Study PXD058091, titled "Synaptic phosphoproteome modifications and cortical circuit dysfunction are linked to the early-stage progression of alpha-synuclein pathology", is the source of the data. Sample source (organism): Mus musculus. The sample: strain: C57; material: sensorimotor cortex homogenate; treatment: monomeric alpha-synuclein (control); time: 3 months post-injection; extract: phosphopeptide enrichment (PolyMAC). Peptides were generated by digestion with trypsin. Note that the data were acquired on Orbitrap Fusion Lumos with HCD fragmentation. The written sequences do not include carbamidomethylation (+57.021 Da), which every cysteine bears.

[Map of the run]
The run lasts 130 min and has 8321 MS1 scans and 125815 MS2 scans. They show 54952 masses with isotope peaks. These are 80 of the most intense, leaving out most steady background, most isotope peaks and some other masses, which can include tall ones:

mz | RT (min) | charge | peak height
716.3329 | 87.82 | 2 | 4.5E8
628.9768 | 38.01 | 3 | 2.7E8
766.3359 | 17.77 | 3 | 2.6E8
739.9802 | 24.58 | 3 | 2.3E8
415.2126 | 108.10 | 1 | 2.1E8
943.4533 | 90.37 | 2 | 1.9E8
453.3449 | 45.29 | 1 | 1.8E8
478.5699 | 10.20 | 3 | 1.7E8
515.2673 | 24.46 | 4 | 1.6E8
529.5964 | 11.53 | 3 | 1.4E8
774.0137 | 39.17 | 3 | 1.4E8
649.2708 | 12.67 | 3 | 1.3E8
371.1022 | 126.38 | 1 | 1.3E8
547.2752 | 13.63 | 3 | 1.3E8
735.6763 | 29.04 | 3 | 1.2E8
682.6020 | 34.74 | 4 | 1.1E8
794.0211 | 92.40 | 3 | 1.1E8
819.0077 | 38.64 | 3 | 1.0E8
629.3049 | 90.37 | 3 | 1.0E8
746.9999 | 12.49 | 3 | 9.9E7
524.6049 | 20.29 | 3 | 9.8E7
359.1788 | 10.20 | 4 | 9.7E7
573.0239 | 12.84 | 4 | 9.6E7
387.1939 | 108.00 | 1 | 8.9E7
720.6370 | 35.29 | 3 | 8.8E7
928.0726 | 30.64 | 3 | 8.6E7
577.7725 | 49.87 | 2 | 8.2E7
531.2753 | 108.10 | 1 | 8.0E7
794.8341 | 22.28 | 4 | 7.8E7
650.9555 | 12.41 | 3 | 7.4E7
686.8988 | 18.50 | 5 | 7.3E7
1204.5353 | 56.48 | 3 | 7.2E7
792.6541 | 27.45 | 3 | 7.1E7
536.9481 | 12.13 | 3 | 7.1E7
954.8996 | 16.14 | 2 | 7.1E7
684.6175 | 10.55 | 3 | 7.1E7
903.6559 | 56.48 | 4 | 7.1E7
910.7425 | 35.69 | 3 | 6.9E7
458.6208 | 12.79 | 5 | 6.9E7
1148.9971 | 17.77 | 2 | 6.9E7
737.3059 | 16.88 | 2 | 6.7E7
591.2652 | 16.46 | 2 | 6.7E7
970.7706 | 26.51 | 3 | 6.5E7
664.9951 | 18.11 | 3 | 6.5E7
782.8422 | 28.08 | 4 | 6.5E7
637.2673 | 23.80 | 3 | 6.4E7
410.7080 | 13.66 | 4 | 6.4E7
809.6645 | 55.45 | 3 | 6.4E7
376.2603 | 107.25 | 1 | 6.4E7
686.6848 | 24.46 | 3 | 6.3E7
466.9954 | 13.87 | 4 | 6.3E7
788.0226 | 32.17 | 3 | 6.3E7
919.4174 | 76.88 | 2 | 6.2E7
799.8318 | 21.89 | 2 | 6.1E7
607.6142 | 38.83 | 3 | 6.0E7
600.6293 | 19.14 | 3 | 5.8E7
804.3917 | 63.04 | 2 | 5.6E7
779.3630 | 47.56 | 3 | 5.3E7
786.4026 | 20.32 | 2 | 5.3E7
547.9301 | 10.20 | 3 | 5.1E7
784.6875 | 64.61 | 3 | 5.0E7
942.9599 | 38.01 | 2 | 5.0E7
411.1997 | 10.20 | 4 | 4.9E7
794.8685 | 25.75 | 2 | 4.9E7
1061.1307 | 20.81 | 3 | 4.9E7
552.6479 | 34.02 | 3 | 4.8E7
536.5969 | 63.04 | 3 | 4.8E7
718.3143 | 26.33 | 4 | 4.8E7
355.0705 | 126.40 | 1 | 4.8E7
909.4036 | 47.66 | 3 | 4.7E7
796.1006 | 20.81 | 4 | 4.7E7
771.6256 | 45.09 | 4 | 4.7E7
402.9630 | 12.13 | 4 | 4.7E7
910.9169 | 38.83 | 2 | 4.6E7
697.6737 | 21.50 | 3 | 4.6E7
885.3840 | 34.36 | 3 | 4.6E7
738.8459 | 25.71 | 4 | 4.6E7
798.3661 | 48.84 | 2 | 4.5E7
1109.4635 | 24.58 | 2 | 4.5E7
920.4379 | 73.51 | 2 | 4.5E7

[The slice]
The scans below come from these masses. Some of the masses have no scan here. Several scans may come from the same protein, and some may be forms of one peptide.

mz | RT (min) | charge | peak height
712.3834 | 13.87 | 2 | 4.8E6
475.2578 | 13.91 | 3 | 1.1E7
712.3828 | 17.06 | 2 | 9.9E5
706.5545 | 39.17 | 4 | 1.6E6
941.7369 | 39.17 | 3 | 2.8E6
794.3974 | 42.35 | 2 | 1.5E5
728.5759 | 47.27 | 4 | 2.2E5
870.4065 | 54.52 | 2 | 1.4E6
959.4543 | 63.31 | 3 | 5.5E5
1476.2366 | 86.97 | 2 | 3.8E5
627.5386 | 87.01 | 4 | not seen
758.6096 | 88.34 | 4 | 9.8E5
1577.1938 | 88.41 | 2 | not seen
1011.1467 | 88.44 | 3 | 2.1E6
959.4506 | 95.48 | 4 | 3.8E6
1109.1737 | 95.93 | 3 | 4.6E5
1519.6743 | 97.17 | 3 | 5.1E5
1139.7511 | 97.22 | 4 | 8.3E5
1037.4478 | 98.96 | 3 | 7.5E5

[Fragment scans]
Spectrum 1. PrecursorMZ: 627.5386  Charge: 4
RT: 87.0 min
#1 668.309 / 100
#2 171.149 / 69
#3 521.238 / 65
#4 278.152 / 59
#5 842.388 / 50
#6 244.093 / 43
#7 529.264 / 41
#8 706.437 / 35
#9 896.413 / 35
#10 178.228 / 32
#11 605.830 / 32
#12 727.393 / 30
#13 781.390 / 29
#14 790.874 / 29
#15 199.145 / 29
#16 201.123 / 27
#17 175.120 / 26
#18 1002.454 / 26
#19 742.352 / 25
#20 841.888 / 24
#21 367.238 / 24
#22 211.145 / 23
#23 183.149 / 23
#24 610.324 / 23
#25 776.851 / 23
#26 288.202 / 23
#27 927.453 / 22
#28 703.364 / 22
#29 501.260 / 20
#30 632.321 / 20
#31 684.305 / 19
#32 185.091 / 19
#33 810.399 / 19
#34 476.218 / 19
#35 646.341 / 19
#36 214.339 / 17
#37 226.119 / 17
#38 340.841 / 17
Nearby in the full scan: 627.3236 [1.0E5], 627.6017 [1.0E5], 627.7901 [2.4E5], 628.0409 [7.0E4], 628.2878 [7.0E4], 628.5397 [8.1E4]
Rank 1: VVKEDGVMS(ph)PEKTMDIFNEMK (more likely than not) or VVKEDGVMSPEKT(ph)MDIFNEMK (less likely)
Localization is not certain.
Annotated peaks, taking the likeliest candidate:
668.309 y5
171.149 a2
521.238 y4
278.152 y2
244.093 int NE
896.413 y7
727.393 b7
781.390 y6
199.145 b2
841.888 y14-H3PO4++
610.324 b6-H2O
927.453 b9-H3PO4
476.218 int KTMD

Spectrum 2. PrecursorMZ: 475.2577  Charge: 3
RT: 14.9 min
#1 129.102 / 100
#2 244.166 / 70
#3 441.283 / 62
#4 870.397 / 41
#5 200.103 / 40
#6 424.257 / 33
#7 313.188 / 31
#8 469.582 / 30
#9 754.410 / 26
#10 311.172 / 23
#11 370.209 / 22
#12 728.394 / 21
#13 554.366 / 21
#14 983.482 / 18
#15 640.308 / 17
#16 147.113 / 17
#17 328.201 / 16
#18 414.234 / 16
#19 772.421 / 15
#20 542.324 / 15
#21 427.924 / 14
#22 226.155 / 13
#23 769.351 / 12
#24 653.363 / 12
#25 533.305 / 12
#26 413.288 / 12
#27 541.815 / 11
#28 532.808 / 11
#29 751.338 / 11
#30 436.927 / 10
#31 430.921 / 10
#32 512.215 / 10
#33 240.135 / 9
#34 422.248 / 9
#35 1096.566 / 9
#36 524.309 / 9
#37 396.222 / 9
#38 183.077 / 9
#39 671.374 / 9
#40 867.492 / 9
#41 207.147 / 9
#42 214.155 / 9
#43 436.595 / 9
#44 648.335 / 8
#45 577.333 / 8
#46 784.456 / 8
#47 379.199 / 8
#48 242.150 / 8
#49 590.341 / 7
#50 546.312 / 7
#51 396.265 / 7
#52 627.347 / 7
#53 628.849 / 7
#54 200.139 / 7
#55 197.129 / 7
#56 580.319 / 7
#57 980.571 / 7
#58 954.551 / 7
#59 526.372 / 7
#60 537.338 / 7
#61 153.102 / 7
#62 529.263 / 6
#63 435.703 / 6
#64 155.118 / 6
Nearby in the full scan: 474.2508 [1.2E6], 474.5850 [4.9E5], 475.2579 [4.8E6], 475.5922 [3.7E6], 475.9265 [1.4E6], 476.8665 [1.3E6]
Rank 1: KAQIITEKTS(ph)PK (almost certain)
Annotated peaks:
129.102 y1-H2O
244.166 y2
441.283 b4
870.397 y7
200.103 int AQ
424.257 b4-NH3
313.188 y3-H3PO4
469.582 prec-NH3+++
311.172 b3-NH3
554.366 b5
983.482 y8
640.308 y5
147.113 y1
328.201 b3
414.234 y4-H3PO4
772.421 y7-H3PO4
226.155 y2-H2O
769.351 y6
413.288 a4
541.815 b10-H3PO4++
751.338 y6-H2O
512.215 y4
1096.566 y9
671.374 y6-H3PO4
214.155 int QI-CO
648.335 y11++
784.456 b7
242.150 int QI
590.341 b11-H3PO4++
200.139 b2
526.372 a5
537.338 b5-NH3
435.703 y7++

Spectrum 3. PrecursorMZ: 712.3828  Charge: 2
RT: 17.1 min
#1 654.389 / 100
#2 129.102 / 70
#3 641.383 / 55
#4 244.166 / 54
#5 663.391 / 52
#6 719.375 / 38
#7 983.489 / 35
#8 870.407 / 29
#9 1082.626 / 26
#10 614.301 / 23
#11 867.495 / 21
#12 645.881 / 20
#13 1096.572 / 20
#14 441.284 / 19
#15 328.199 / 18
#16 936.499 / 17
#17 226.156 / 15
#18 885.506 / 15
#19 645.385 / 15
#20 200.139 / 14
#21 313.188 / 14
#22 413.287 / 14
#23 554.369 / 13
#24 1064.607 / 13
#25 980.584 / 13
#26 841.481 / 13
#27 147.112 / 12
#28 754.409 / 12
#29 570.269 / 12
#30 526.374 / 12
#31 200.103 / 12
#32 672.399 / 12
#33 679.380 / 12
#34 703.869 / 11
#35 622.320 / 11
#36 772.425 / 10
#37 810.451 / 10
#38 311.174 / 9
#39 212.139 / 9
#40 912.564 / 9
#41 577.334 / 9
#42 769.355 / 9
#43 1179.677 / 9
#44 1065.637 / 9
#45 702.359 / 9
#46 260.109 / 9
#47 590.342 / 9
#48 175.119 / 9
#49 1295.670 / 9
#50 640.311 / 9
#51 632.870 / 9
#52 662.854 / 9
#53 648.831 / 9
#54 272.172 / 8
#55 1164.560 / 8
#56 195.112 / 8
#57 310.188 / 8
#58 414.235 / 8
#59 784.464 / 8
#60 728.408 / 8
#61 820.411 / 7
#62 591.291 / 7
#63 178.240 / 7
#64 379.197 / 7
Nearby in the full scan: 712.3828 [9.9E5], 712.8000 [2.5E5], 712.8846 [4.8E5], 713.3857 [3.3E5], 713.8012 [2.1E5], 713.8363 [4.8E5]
Same neutral mass as scan 2, at another charge, but 2 min later. Shared peaks include scan 2's b7, y1, y2, y5, y6, y7, y8 and y9.
Rank 1: KAQIITEKTS(ph)PK (highly likely)
Annotated peaks:
129.102 y1-H2O
244.166 y2
663.391 prec-H3PO4++
983.489 y8
870.407 y7
1082.626 b10-H3PO4
1096.572 y9
441.284 b4
328.199 b3
226.156 y2-H2O
885.506 y8-H3PO4
200.139 b2
313.188 y3-H3PO4
413.287 a4
554.369 b5
147.112 y1
526.374 a5
703.869 prec-NH3++
772.425 y7-H3PO4
311.174 b3-NH3
912.564 b8
769.355 y6
1179.677 b11-H3PO4
590.342 b11-H3PO4++
1295.670 y11
640.311 y5
310.188 b3-H2O
414.235 y4-H3PO4
784.464 b7

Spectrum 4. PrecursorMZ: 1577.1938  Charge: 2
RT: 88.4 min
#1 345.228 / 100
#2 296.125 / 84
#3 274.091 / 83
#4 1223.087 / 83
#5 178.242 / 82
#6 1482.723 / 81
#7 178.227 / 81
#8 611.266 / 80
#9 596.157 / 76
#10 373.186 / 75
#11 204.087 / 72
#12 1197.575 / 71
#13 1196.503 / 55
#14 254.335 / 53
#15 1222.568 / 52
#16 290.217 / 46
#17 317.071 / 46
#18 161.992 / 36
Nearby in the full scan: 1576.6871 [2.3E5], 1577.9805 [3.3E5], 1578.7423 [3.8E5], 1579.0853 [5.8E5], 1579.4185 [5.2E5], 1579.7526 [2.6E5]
Rank 1: SDS(ph)PEIPFQAATGSSDGLDSSSSGNSFVGLR selected as M+1 (about even) or S(ph)DSPEIPFQAATGSSDGLDSSSSGNSFVGLR selected as M+1 (less likely)
Localization is not certain.
Annotated peaks, taking the likeliest candidate:
345.228 y3
1482.723 y15
611.266 b6-H3PO4
596.157 b5
373.186 int PFQ
1197.575 y12
1222.568 y25++

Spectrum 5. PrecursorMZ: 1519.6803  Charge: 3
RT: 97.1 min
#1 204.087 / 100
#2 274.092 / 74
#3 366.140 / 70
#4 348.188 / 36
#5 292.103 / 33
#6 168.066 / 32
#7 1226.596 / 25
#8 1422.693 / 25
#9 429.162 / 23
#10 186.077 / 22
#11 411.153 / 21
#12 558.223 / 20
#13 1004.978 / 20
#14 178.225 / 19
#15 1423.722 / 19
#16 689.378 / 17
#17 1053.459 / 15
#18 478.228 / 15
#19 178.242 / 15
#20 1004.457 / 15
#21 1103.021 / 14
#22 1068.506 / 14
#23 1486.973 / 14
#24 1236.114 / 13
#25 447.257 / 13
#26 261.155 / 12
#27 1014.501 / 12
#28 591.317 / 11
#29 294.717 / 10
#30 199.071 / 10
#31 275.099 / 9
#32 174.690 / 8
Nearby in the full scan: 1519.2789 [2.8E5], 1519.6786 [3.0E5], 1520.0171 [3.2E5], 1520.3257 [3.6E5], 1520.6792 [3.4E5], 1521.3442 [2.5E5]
Rank 1: ESETFSDSS(ph)PIEIIDEFPTFVSAKDDS(ph)PKEYTDLEVSNK selected as M+1 (less likely) or ES(ph)ETFSDSSPIEIIDEFPTFVSAKDDS(ph)PKEYTDLEVSNK selected as M+1 (less likely) or ESETFSDS(ph)SPIEIIDEFPTFVSAKDDS(ph)PKEYTDLEVSNK selected as M+1 (less likely) or ESETFS(ph)DSSPIEIIDEFPTFVSAKDDS(ph)PKEYTDLEVSNK selected as M+1 (less likely)
Localization is not certain.
Annotated peaks, taking the likeliest candidate:
348.188 y3
1226.596 y22-H3PO4++
1422.693 y12
429.162 b4-H2O
689.378 y6
1053.459 y18++
1004.457 y18-H3PO4++
1103.021 y19++
1068.506 y9
447.257 y4
261.155 y2
199.071 b2-H2O

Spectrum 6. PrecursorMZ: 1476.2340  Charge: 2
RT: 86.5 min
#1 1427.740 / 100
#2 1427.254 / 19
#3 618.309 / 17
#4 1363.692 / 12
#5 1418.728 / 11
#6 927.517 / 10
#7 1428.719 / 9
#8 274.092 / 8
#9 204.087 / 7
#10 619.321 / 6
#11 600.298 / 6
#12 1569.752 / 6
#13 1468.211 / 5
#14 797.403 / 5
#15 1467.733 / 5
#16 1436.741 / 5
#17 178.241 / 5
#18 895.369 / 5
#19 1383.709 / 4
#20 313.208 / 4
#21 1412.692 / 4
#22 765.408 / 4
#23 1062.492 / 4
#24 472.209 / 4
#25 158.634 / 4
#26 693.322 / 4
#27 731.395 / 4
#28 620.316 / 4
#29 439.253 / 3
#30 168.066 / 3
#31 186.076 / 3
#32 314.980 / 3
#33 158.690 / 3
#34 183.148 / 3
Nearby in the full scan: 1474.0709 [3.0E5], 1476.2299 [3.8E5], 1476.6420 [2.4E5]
Rank 1: RRGS(ph)GSVDETLFALPAASEPVIPSSAEK (about even) or RRGSGS(ph)VDETLFALPAASEPVIPSSAEK (less likely)
Localization is not certain.
Annotated peaks, taking the likeliest candidate:
1427.254 prec-H3PO4++
618.309 y6
927.517 y9
600.298 y6-H2O
1569.752 b14
797.403 b8-H3PO4
1467.733 prec-NH3++
895.369 b8
313.208 b2
731.395 y7
439.253 b4-H3PO4

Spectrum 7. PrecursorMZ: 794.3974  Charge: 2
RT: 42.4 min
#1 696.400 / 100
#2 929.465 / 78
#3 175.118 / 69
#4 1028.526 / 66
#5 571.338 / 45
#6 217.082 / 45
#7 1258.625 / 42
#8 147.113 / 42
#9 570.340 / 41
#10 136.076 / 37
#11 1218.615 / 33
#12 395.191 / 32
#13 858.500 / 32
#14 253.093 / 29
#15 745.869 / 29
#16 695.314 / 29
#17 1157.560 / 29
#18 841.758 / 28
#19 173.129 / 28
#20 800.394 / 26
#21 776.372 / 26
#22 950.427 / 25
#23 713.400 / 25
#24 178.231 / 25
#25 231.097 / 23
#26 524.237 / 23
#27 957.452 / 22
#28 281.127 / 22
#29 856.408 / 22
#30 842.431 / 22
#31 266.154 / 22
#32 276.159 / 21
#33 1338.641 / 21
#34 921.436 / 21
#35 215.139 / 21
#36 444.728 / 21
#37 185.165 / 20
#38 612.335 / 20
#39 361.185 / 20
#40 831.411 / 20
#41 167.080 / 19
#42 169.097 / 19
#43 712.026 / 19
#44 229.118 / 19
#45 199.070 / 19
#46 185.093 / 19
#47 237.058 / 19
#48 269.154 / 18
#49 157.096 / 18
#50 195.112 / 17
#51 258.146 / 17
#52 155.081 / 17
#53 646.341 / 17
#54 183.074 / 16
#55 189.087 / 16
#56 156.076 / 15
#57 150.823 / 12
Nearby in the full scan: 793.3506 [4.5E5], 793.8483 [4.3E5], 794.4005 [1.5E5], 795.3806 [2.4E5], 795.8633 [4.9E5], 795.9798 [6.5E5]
Rank 1: ESLTEVSETVTQHK (almost certain)
Annotated peaks:
929.465 y8
1028.526 y9
217.082 b2
1258.625 y11
147.113 y1
1157.560 y10
713.400 y6
842.431 y7
612.335 y5
199.070 b2-H2O
189.087 a2

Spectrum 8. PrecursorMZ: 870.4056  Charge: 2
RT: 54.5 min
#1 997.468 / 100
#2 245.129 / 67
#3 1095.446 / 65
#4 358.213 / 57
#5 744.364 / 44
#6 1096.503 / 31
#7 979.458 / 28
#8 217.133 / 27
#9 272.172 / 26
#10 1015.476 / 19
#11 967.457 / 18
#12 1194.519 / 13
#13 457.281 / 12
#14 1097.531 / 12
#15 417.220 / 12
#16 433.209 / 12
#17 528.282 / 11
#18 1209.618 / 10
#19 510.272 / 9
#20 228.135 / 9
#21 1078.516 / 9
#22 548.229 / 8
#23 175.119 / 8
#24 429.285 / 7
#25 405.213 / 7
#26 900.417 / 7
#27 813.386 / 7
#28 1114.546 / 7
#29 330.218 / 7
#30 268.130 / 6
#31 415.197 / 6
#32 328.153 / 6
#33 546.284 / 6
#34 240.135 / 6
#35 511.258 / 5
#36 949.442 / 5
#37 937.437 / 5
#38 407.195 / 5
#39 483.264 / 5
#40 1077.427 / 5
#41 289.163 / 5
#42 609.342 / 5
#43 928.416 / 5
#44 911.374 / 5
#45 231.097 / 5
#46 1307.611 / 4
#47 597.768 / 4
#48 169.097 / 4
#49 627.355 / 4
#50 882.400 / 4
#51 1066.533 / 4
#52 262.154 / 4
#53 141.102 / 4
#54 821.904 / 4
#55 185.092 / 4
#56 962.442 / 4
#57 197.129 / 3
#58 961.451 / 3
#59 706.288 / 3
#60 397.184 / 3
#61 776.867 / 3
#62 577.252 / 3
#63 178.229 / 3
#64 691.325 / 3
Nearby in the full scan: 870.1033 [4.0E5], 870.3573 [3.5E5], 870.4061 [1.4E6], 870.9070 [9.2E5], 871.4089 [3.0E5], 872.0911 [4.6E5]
Rank 1: STPFIVPSS(ph)PTEQGGR (almost certain)
Annotated peaks:
997.468 y10-H3PO4
245.129 int PF
1095.446 y10
358.213 int PFI
744.364 y7
217.133 int PF-CO
1194.519 y11
457.281 int PFIV
417.220 y4
433.209 b4
528.282 b5-H2O
1209.618 y12-H3PO4
548.229 y10++
175.119 y1
405.213 a4
900.417 y9-H3PO4
813.386 y8-H3PO4
268.130 b3-H2O
415.197 b4-H2O
328.153 int PTE
407.195 y8-H3PO4++
1077.427 y10-H2O
289.163 y3
911.374 y8
231.097 int TE
1307.611 y12
597.768 y11++
627.355 b6-H2O
185.092 int PS
197.129 int VP

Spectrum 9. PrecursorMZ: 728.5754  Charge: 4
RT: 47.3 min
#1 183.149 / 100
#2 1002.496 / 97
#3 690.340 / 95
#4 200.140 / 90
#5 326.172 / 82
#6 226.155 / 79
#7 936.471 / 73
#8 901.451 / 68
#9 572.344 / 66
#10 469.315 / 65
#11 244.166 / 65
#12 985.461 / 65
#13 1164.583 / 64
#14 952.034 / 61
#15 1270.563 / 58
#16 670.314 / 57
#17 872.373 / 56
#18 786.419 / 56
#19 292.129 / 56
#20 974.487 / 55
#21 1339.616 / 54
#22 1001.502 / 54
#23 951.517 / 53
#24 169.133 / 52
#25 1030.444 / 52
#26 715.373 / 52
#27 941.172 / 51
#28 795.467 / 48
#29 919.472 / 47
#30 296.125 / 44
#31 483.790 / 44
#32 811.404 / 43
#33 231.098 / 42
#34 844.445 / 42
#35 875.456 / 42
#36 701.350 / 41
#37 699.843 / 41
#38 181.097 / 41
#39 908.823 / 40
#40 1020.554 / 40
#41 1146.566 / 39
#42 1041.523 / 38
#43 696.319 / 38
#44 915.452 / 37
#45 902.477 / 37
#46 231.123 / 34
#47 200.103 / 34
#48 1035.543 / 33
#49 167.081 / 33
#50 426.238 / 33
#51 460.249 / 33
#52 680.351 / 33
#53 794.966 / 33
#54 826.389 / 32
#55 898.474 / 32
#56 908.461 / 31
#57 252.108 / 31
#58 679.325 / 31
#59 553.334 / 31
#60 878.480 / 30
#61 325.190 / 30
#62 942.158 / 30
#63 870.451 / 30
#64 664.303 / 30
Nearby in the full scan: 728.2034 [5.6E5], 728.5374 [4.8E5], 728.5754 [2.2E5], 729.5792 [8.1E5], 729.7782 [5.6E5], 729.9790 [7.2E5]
Rank 1: QADSETKEIITEEPS(ph)EEEADMPKPK (less likely) or QADS(ph)ETKEIITEEPSEEEADMPKPK (less likely) or QADSETKEIIT(ph)EEPSEEEADMPKPK (less likely) or QADSET(ph)KEIITEEPSEEEADMPKPK (less likely)
Localization is not certain.
Annotated peaks, taking the likeliest candidate:
226.155 y2-H2O
469.315 y4
244.166 y2
985.461 b9-NH3
670.314 y12-H3PO4++
872.373 b8-NH3
786.419 y7
1339.616 y12-H3PO4
715.373 y6
915.452 y8
200.103 b2

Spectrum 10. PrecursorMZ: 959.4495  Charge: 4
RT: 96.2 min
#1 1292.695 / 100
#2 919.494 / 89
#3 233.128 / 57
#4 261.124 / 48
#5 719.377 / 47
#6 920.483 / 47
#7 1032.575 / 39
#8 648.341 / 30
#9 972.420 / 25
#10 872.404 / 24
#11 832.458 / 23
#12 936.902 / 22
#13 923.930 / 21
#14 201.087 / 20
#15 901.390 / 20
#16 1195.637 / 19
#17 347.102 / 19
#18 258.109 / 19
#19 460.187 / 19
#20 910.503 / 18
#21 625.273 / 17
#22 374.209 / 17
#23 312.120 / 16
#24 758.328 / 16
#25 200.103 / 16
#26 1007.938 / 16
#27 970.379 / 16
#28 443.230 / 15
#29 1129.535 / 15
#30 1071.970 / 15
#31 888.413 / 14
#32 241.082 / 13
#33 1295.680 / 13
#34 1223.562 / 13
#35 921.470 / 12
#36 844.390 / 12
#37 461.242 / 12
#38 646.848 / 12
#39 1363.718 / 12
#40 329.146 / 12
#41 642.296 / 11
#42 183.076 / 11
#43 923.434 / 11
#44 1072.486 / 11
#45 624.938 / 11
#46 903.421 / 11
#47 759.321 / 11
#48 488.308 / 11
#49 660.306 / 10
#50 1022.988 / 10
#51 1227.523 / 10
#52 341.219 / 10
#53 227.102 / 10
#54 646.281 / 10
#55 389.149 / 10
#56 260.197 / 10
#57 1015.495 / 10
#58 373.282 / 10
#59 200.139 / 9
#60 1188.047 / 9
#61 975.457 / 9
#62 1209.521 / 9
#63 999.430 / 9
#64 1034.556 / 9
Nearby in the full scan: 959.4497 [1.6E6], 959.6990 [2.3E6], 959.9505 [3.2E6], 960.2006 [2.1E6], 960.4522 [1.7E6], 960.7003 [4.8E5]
Rank 1: TSDS(ph)KEEIKEPESFNAAAQEAEAPYISIACDLIK (about even) or TS(ph)DSKEEIKEPESFNAAAQEAEAPYISIACDLIK (about even) or T(ph)SDSKEEIKEPESFNAAAQEAEAPYISIACDLIK (less likely)
Localization is not certain.
Annotated peaks, taking the likeliest candidate:
1292.695 y11
919.494 y8
233.128 int PY-CO
261.124 int PY
719.377 y6
1032.575 y9
648.341 y5
972.420 b17++
872.404 b8-H3PO4
832.458 y7
936.902 b16++
923.930 b17-H3PO4++ 13C
201.087 int EA
901.390 b15++
1195.637 y10
347.102 int ACD
258.109 int QE
460.187 int IACD
625.273 b16+++ 13C
374.209 int PYI
200.103 int AQ
1007.938 b18++
970.379 b8
1129.535 b10-H3PO4
1071.970 b19++
461.242 int PYIS
646.848 y11++
329.146 int AQE
183.076 int EA-H2O
923.434 b17-H3PO4++
624.938 b16+++
759.321 b7-H3PO4
488.308 y4
1022.988 b19-H3PO4++
1227.523 b10
227.102 int EP
646.281 int PESFNA
389.149 int CDL
260.197 y2
373.282 y3
999.430 b18-NH3++

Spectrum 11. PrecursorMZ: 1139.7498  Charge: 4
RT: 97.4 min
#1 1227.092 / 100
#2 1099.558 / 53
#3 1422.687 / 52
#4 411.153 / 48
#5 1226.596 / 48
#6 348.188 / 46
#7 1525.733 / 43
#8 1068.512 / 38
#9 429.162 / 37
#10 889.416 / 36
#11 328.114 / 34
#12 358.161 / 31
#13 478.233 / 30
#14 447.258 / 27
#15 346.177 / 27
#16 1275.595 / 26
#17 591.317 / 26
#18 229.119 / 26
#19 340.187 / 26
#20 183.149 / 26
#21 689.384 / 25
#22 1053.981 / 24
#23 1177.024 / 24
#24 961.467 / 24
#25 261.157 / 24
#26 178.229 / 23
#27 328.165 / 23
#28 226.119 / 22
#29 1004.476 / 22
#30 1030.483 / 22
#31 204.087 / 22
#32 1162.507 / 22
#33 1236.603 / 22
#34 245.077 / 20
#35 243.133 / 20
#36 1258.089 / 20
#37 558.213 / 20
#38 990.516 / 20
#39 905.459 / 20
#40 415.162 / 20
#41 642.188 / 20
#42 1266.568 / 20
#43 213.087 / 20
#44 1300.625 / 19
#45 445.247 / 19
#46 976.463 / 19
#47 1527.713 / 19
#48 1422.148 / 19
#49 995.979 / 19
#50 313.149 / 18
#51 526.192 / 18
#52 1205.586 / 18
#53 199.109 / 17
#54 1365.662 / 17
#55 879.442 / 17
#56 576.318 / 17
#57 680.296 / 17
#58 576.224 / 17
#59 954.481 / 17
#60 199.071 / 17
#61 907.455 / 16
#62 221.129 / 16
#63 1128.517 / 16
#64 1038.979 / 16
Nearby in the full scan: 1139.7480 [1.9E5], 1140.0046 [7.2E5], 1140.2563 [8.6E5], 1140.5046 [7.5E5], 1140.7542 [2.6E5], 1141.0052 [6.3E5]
Rank 1: ESETFSDSS(ph)PIEIIDEFPTFVSAKDDS(ph)PKEYTDLEVSNK (about even) or ES(ph)ETFSDSSPIEIIDEFPTFVSAKDDS(ph)PKEYTDLEVSNK (less likely) or ESETFSDS(ph)SPIEIIDEFPTFVSAKDDS(ph)PKEYTDLEVSNK (less likely) or ESETFSDSS(ph)PIEIIDEFPTFVS(ph)AKDDSPKEYTDLEVSNK (less likely)
Localization is not certain.
Annotated peaks, taking the likeliest candidate:
1227.092 y22-H3PO4++ 13C
1226.596 y22-H3PO4++
348.188 y3
1068.512 y9
429.162 b4-H2O
328.114 b3-H2O
358.161 int IDE
447.258 y4
346.177 int FPT
1275.595 y22++
340.187 int PIE
689.384 y6
261.157 y2
328.165 int FPT-H2O
1004.476 y18-H3PO4++
1162.507 b11-H3PO4
905.459 y8
1266.568 y22-H2O++
445.247 int PTFV
1527.713 y26++
1422.148 y25-H3PO4++
576.224 b5-H2O
199.071 b2-H2O

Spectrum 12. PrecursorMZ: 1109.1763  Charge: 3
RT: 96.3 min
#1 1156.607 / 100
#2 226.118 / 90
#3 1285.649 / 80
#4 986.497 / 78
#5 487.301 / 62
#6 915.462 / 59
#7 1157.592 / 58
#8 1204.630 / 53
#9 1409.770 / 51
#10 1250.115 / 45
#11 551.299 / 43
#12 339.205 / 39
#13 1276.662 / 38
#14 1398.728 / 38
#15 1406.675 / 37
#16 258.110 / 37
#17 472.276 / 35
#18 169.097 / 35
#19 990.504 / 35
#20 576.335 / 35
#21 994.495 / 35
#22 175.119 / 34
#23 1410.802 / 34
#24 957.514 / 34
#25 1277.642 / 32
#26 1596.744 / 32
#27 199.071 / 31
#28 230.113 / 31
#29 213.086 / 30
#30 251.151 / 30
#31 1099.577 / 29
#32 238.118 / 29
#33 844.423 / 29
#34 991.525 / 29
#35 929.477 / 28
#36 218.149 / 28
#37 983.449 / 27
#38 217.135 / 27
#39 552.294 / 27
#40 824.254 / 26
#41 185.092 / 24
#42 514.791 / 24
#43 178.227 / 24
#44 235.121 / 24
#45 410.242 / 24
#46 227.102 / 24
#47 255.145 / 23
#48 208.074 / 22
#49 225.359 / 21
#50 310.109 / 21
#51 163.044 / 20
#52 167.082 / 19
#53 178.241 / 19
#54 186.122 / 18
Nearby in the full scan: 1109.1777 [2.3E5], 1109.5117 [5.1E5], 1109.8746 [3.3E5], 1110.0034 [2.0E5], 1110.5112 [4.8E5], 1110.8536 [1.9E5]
Rank 1: ASQEPFS(ph)PAEDVMETDLLEGLAANQDRPSK (more likely than not) or AS(ph)QEPFSPAEDVMETDLLEGLAANQDRPSK (less likely)
Localization is not certain.
Annotated peaks, taking the likeliest candidate:
1156.607 y11
1285.649 y12
986.497 y9
487.301 y4
915.462 y8
1250.115 y23++
1398.728 y13
1406.675 y26-H3PO4++
994.495 y18++
1099.577 y10
844.423 y7

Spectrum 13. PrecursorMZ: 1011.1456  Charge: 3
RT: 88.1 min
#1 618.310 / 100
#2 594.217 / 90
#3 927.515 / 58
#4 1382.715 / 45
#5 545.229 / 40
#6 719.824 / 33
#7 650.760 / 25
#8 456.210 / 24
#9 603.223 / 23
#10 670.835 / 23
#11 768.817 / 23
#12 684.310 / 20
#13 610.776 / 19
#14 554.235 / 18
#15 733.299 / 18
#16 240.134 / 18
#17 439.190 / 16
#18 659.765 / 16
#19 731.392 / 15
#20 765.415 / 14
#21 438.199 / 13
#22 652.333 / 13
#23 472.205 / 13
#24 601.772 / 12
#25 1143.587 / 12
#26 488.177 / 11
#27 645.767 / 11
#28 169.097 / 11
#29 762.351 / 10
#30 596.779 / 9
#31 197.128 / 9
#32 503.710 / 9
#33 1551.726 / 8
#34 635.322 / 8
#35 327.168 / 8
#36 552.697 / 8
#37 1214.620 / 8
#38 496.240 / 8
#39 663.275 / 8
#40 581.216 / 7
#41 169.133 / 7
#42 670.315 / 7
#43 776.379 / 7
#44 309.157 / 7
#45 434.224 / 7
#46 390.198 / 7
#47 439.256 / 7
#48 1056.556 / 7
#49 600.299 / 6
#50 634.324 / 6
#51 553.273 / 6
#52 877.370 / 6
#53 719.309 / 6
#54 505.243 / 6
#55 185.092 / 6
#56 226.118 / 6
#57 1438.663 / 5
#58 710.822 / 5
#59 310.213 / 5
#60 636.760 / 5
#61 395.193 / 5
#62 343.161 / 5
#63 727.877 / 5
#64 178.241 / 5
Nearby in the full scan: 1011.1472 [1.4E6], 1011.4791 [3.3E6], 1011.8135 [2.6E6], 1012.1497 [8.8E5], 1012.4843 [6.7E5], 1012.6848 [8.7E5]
Rank 1: RRGS(ph)GS(ph)VDETLFALPAASEPVIPSSAEK (almost certain)
Annotated peaks:
618.310 y6
594.217 b10-H2O++
927.515 y9
1382.715 y14
719.824 b13-H3PO4++
650.760 b11-H2O++
456.210 int PAASE
603.223 b10++
768.817 b13++
684.310 b12-H3PO4++
610.776 b11-H3PO4++
554.235 b10-H3PO4++
733.299 b12++
240.134 int PAA
439.190 b8-H3PO4++
659.765 b11++
731.392 y7
472.205 int PSSAE
1143.587 y11
488.177 b8++
169.097 int PA
197.128 int PV
503.710 b9-H3PO4++
1551.726 b14-H3PO4
327.168 int PAAS
552.697 b9++
1214.620 y12
663.275 b6-H3PO4
169.133 int PV-CO
776.379 b14-H3PO4++
434.224 y4
439.256 b4-H3PO4
1056.556 y10
600.299 y6-H2O
634.324 y13-H2O++
877.370 b8-H3PO4
185.092 int PS
1438.663 b13-H3PO4
310.213 int PVI
343.161 int PSSA

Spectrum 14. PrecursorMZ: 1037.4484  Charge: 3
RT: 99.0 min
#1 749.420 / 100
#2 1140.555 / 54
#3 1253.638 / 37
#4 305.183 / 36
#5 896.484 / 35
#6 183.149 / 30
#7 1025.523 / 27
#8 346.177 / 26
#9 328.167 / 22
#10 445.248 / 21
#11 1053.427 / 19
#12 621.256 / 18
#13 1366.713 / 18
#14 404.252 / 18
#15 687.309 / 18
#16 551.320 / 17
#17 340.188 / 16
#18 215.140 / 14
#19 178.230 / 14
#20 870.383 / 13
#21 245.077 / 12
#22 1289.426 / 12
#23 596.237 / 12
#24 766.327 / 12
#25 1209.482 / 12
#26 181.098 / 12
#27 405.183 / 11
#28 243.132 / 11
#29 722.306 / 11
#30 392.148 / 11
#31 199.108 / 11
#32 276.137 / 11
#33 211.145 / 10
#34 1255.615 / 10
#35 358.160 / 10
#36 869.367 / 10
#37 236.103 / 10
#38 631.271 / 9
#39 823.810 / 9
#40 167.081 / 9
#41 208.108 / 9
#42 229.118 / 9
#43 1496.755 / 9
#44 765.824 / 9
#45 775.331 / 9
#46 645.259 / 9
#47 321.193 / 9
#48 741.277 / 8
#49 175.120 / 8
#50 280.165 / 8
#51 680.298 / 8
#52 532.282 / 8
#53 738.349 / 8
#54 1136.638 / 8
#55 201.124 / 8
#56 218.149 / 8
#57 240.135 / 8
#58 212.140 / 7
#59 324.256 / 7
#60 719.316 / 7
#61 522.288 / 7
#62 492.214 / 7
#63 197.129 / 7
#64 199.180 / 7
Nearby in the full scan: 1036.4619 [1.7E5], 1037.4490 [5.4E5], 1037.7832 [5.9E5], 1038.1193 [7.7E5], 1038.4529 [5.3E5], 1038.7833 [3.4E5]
Rank 1: M(ox)KESETFS(ph)DSS(ph)PIEIIDEFPTFVSAK (about even) or M(ox)KESETFSDS(ph)S(ph)PIEIIDEFPTFVSAK (less likely) or M(ox)KESETFS(ph)DS(ph)SPIEIIDEFPTFVSAK (less likely)
Localization is not certain.
Annotated peaks, taking the likeliest candidate:
749.420 y7
1140.555 y10
1253.638 y11
305.183 y3
896.484 y8
183.149 int PI-CO
1025.523 y9
346.177 int FPT
328.167 int FPT-H2O
445.248 int PTFV
1053.427 b9-H3PO4
621.256 b5
1366.713 y12
404.252 y4
551.320 y5
340.188 int PIE
215.140 int IE-CO
245.077 int DE
181.098 int PT-H2O
405.183 b3
243.132 int IE
722.306 b6
392.148 int DEF
199.108 int PT
276.137 b2
211.145 int PI
358.160 int IDE
869.367 b7
823.810 b14-H3PO4++
229.118 int ID
201.124 y2-NH3
218.149 y2
212.140 b2-CH4SO
492.214 b4

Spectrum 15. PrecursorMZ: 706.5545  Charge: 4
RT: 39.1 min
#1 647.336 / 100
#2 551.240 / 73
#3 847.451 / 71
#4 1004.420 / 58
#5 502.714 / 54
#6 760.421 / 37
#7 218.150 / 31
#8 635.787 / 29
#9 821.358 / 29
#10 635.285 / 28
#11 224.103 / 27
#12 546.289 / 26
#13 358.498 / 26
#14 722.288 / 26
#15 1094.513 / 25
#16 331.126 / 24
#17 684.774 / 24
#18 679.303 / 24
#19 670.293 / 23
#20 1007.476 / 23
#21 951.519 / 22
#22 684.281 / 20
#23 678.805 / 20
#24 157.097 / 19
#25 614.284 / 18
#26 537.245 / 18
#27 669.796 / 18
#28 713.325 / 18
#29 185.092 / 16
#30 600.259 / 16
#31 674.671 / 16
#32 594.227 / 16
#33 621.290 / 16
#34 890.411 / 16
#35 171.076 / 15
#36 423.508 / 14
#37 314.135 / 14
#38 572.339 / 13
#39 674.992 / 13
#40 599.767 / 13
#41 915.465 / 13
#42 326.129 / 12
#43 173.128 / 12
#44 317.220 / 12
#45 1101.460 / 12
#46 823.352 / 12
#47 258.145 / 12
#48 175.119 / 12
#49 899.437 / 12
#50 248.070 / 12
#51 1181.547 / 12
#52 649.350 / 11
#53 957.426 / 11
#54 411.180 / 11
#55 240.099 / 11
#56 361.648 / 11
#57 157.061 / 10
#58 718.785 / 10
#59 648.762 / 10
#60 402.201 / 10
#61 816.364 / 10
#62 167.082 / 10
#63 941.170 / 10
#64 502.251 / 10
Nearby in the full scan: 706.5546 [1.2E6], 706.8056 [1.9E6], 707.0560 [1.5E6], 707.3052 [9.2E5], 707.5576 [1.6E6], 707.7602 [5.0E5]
Rank 1: GMHMHQVGGS(ph)PPASSTSSCSLTNDVAK (almost certain)
Annotated peaks:
647.336 y6
551.240 b11-H3PO4++
847.451 y8
1004.420 b10-H3PO4
502.714 b10-H3PO4++
760.421 y7
218.150 y2
635.787 b13-H3PO4++ 13C
821.358 b7
635.285 b13-H3PO4++
546.289 y5
722.288 b6
1094.513 y10
331.126 int TND
679.303 b14-H3PO4++ 13C
1007.476 y9
684.281 b13++
678.805 b14-H3PO4++
157.097 int VG
594.227 b5
599.767 b12-H3PO4++
326.129 b3
317.220 y3
1101.460 b11-H3PO4
248.070 int SC
1181.547 y11
411.180 b7++
361.648 b6++
718.785 b14-H2O++
648.762 b12++
816.364 b17-H3PO4++

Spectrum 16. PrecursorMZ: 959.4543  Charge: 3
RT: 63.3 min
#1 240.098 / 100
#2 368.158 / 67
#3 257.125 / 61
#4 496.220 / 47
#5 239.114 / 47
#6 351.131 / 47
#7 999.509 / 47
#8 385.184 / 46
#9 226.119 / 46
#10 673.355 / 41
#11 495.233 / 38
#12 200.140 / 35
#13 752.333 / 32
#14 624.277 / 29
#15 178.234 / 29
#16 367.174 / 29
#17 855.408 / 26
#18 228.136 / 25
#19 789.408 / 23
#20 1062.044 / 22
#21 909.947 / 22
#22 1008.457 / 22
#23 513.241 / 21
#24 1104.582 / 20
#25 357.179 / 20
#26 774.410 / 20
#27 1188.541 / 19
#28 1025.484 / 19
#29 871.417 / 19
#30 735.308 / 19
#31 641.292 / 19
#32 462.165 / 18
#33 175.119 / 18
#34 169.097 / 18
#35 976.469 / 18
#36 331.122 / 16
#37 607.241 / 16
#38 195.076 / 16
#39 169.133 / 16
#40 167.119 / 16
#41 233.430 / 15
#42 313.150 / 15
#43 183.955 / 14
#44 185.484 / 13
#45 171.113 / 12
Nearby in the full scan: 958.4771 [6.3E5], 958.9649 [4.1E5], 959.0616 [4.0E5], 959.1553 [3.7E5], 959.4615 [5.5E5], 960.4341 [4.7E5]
Rank 1: QQQQQQQQQQQQQQQEQLYKM(ox)Q (about even)
Annotated peaks:
240.098 b2-NH3
368.158 b3-NH3
257.125 b2
496.220 b4-NH3
239.114 b2-H2O
385.184 b3
495.233 b4-H2O
752.333 b6-NH3
624.277 b5-NH3
367.174 b3-H2O
1008.457 b8-NH3
513.241 b4
1025.484 b8
641.292 b5

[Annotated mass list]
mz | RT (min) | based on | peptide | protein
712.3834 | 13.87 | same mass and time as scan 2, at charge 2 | KAQIITEKTS(ph)PK | Rtn4
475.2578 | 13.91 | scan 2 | KAQIITEKTS(ph)PK | Rtn4
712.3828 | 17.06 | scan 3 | KAQIITEKTS(ph)PK | Rtn4
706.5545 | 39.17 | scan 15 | GMHMHQVGGS(ph)PPASSTSSCSLTNDVAK | Rptor
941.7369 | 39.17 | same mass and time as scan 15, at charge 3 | GMHMHQVGGS(ph)PPASSTSSCSLTNDVAK | Rptor
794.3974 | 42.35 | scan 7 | ESLTEVSETVTQHK | Rtn4
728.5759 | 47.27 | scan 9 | QADSETKEIITEEPS(ph)EEEADMPKPK (site uncertain) | Ddx21
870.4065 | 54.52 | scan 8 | STPFIVPSS(ph)PTEQGGR | Tp53bp1
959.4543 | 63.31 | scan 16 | QQQQQQQQQQQQQQQEQLYKM(ox)Q (uncertain) | Prrc2b, if the peptide is right
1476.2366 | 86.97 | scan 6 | RRGS(ph)GSVDETLFALPAASEPVIPSSAEK (site uncertain) | Rtn4
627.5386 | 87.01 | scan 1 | VVKEDGVMS(ph)PEKTMDIFNEMK (site uncertain) | Rtn4
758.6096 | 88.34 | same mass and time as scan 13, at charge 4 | RRGS(ph)GS(ph)VDETLFALPAASEPVIPSSAEK | Rtn4
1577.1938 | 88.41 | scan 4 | SDS(ph)PEIPFQAATGSSDGLDSSSSGNSFVGLR selected as M+1 (only a guess) | Tp53bp1, if the peptide is right
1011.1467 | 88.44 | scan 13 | RRGS(ph)GS(ph)VDETLFALPAASEPVIPSSAEK | Rtn4
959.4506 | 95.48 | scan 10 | TSDS(ph)KEEIKEPESFNAAAQEAEAPYISIACDLIK (site uncertain) | Rtn4
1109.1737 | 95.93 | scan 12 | ASQEPFS(ph)PAEDVMETDLLEGLAANQDRPSK (site uncertain) | Tp53bp1
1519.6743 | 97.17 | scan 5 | ESETFSDSS(ph)PIEIIDEFPTFVSAKDDS(ph)PKEYTDLEVSNK selected as M+1 (only a guess) | Rtn4, if the peptide is right
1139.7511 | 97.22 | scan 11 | ESETFSDSS(ph)PIEIIDEFPTFVSAKDDS(ph)PKEYTDLEVSNK (only a guess) | Rtn4, if the peptide is right
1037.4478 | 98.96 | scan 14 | M(ox)KESETFS(ph)DSS(ph)PIEIIDEFPTFVSAK (site uncertain) | Rtn4

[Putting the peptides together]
- Scans 1, 2, 3, 6, 7, 10, 13 and 14: 6 peptides of Reticulon-4 (Rtn4, Q99P72). These scans cover residues 162-189, 336-356, 480-491, 648-681, 747-760 and 829-854 of its 1162 residues. Scans 5 and 11 may belong here too.
- Scans 8 and 12: 2 peptides of TP53-binding protein 1 (Tp53bp1, P70399). These scans cover residues 374-389 and 1109-1138 of its 1969 residues. Scan 4 may belong here too.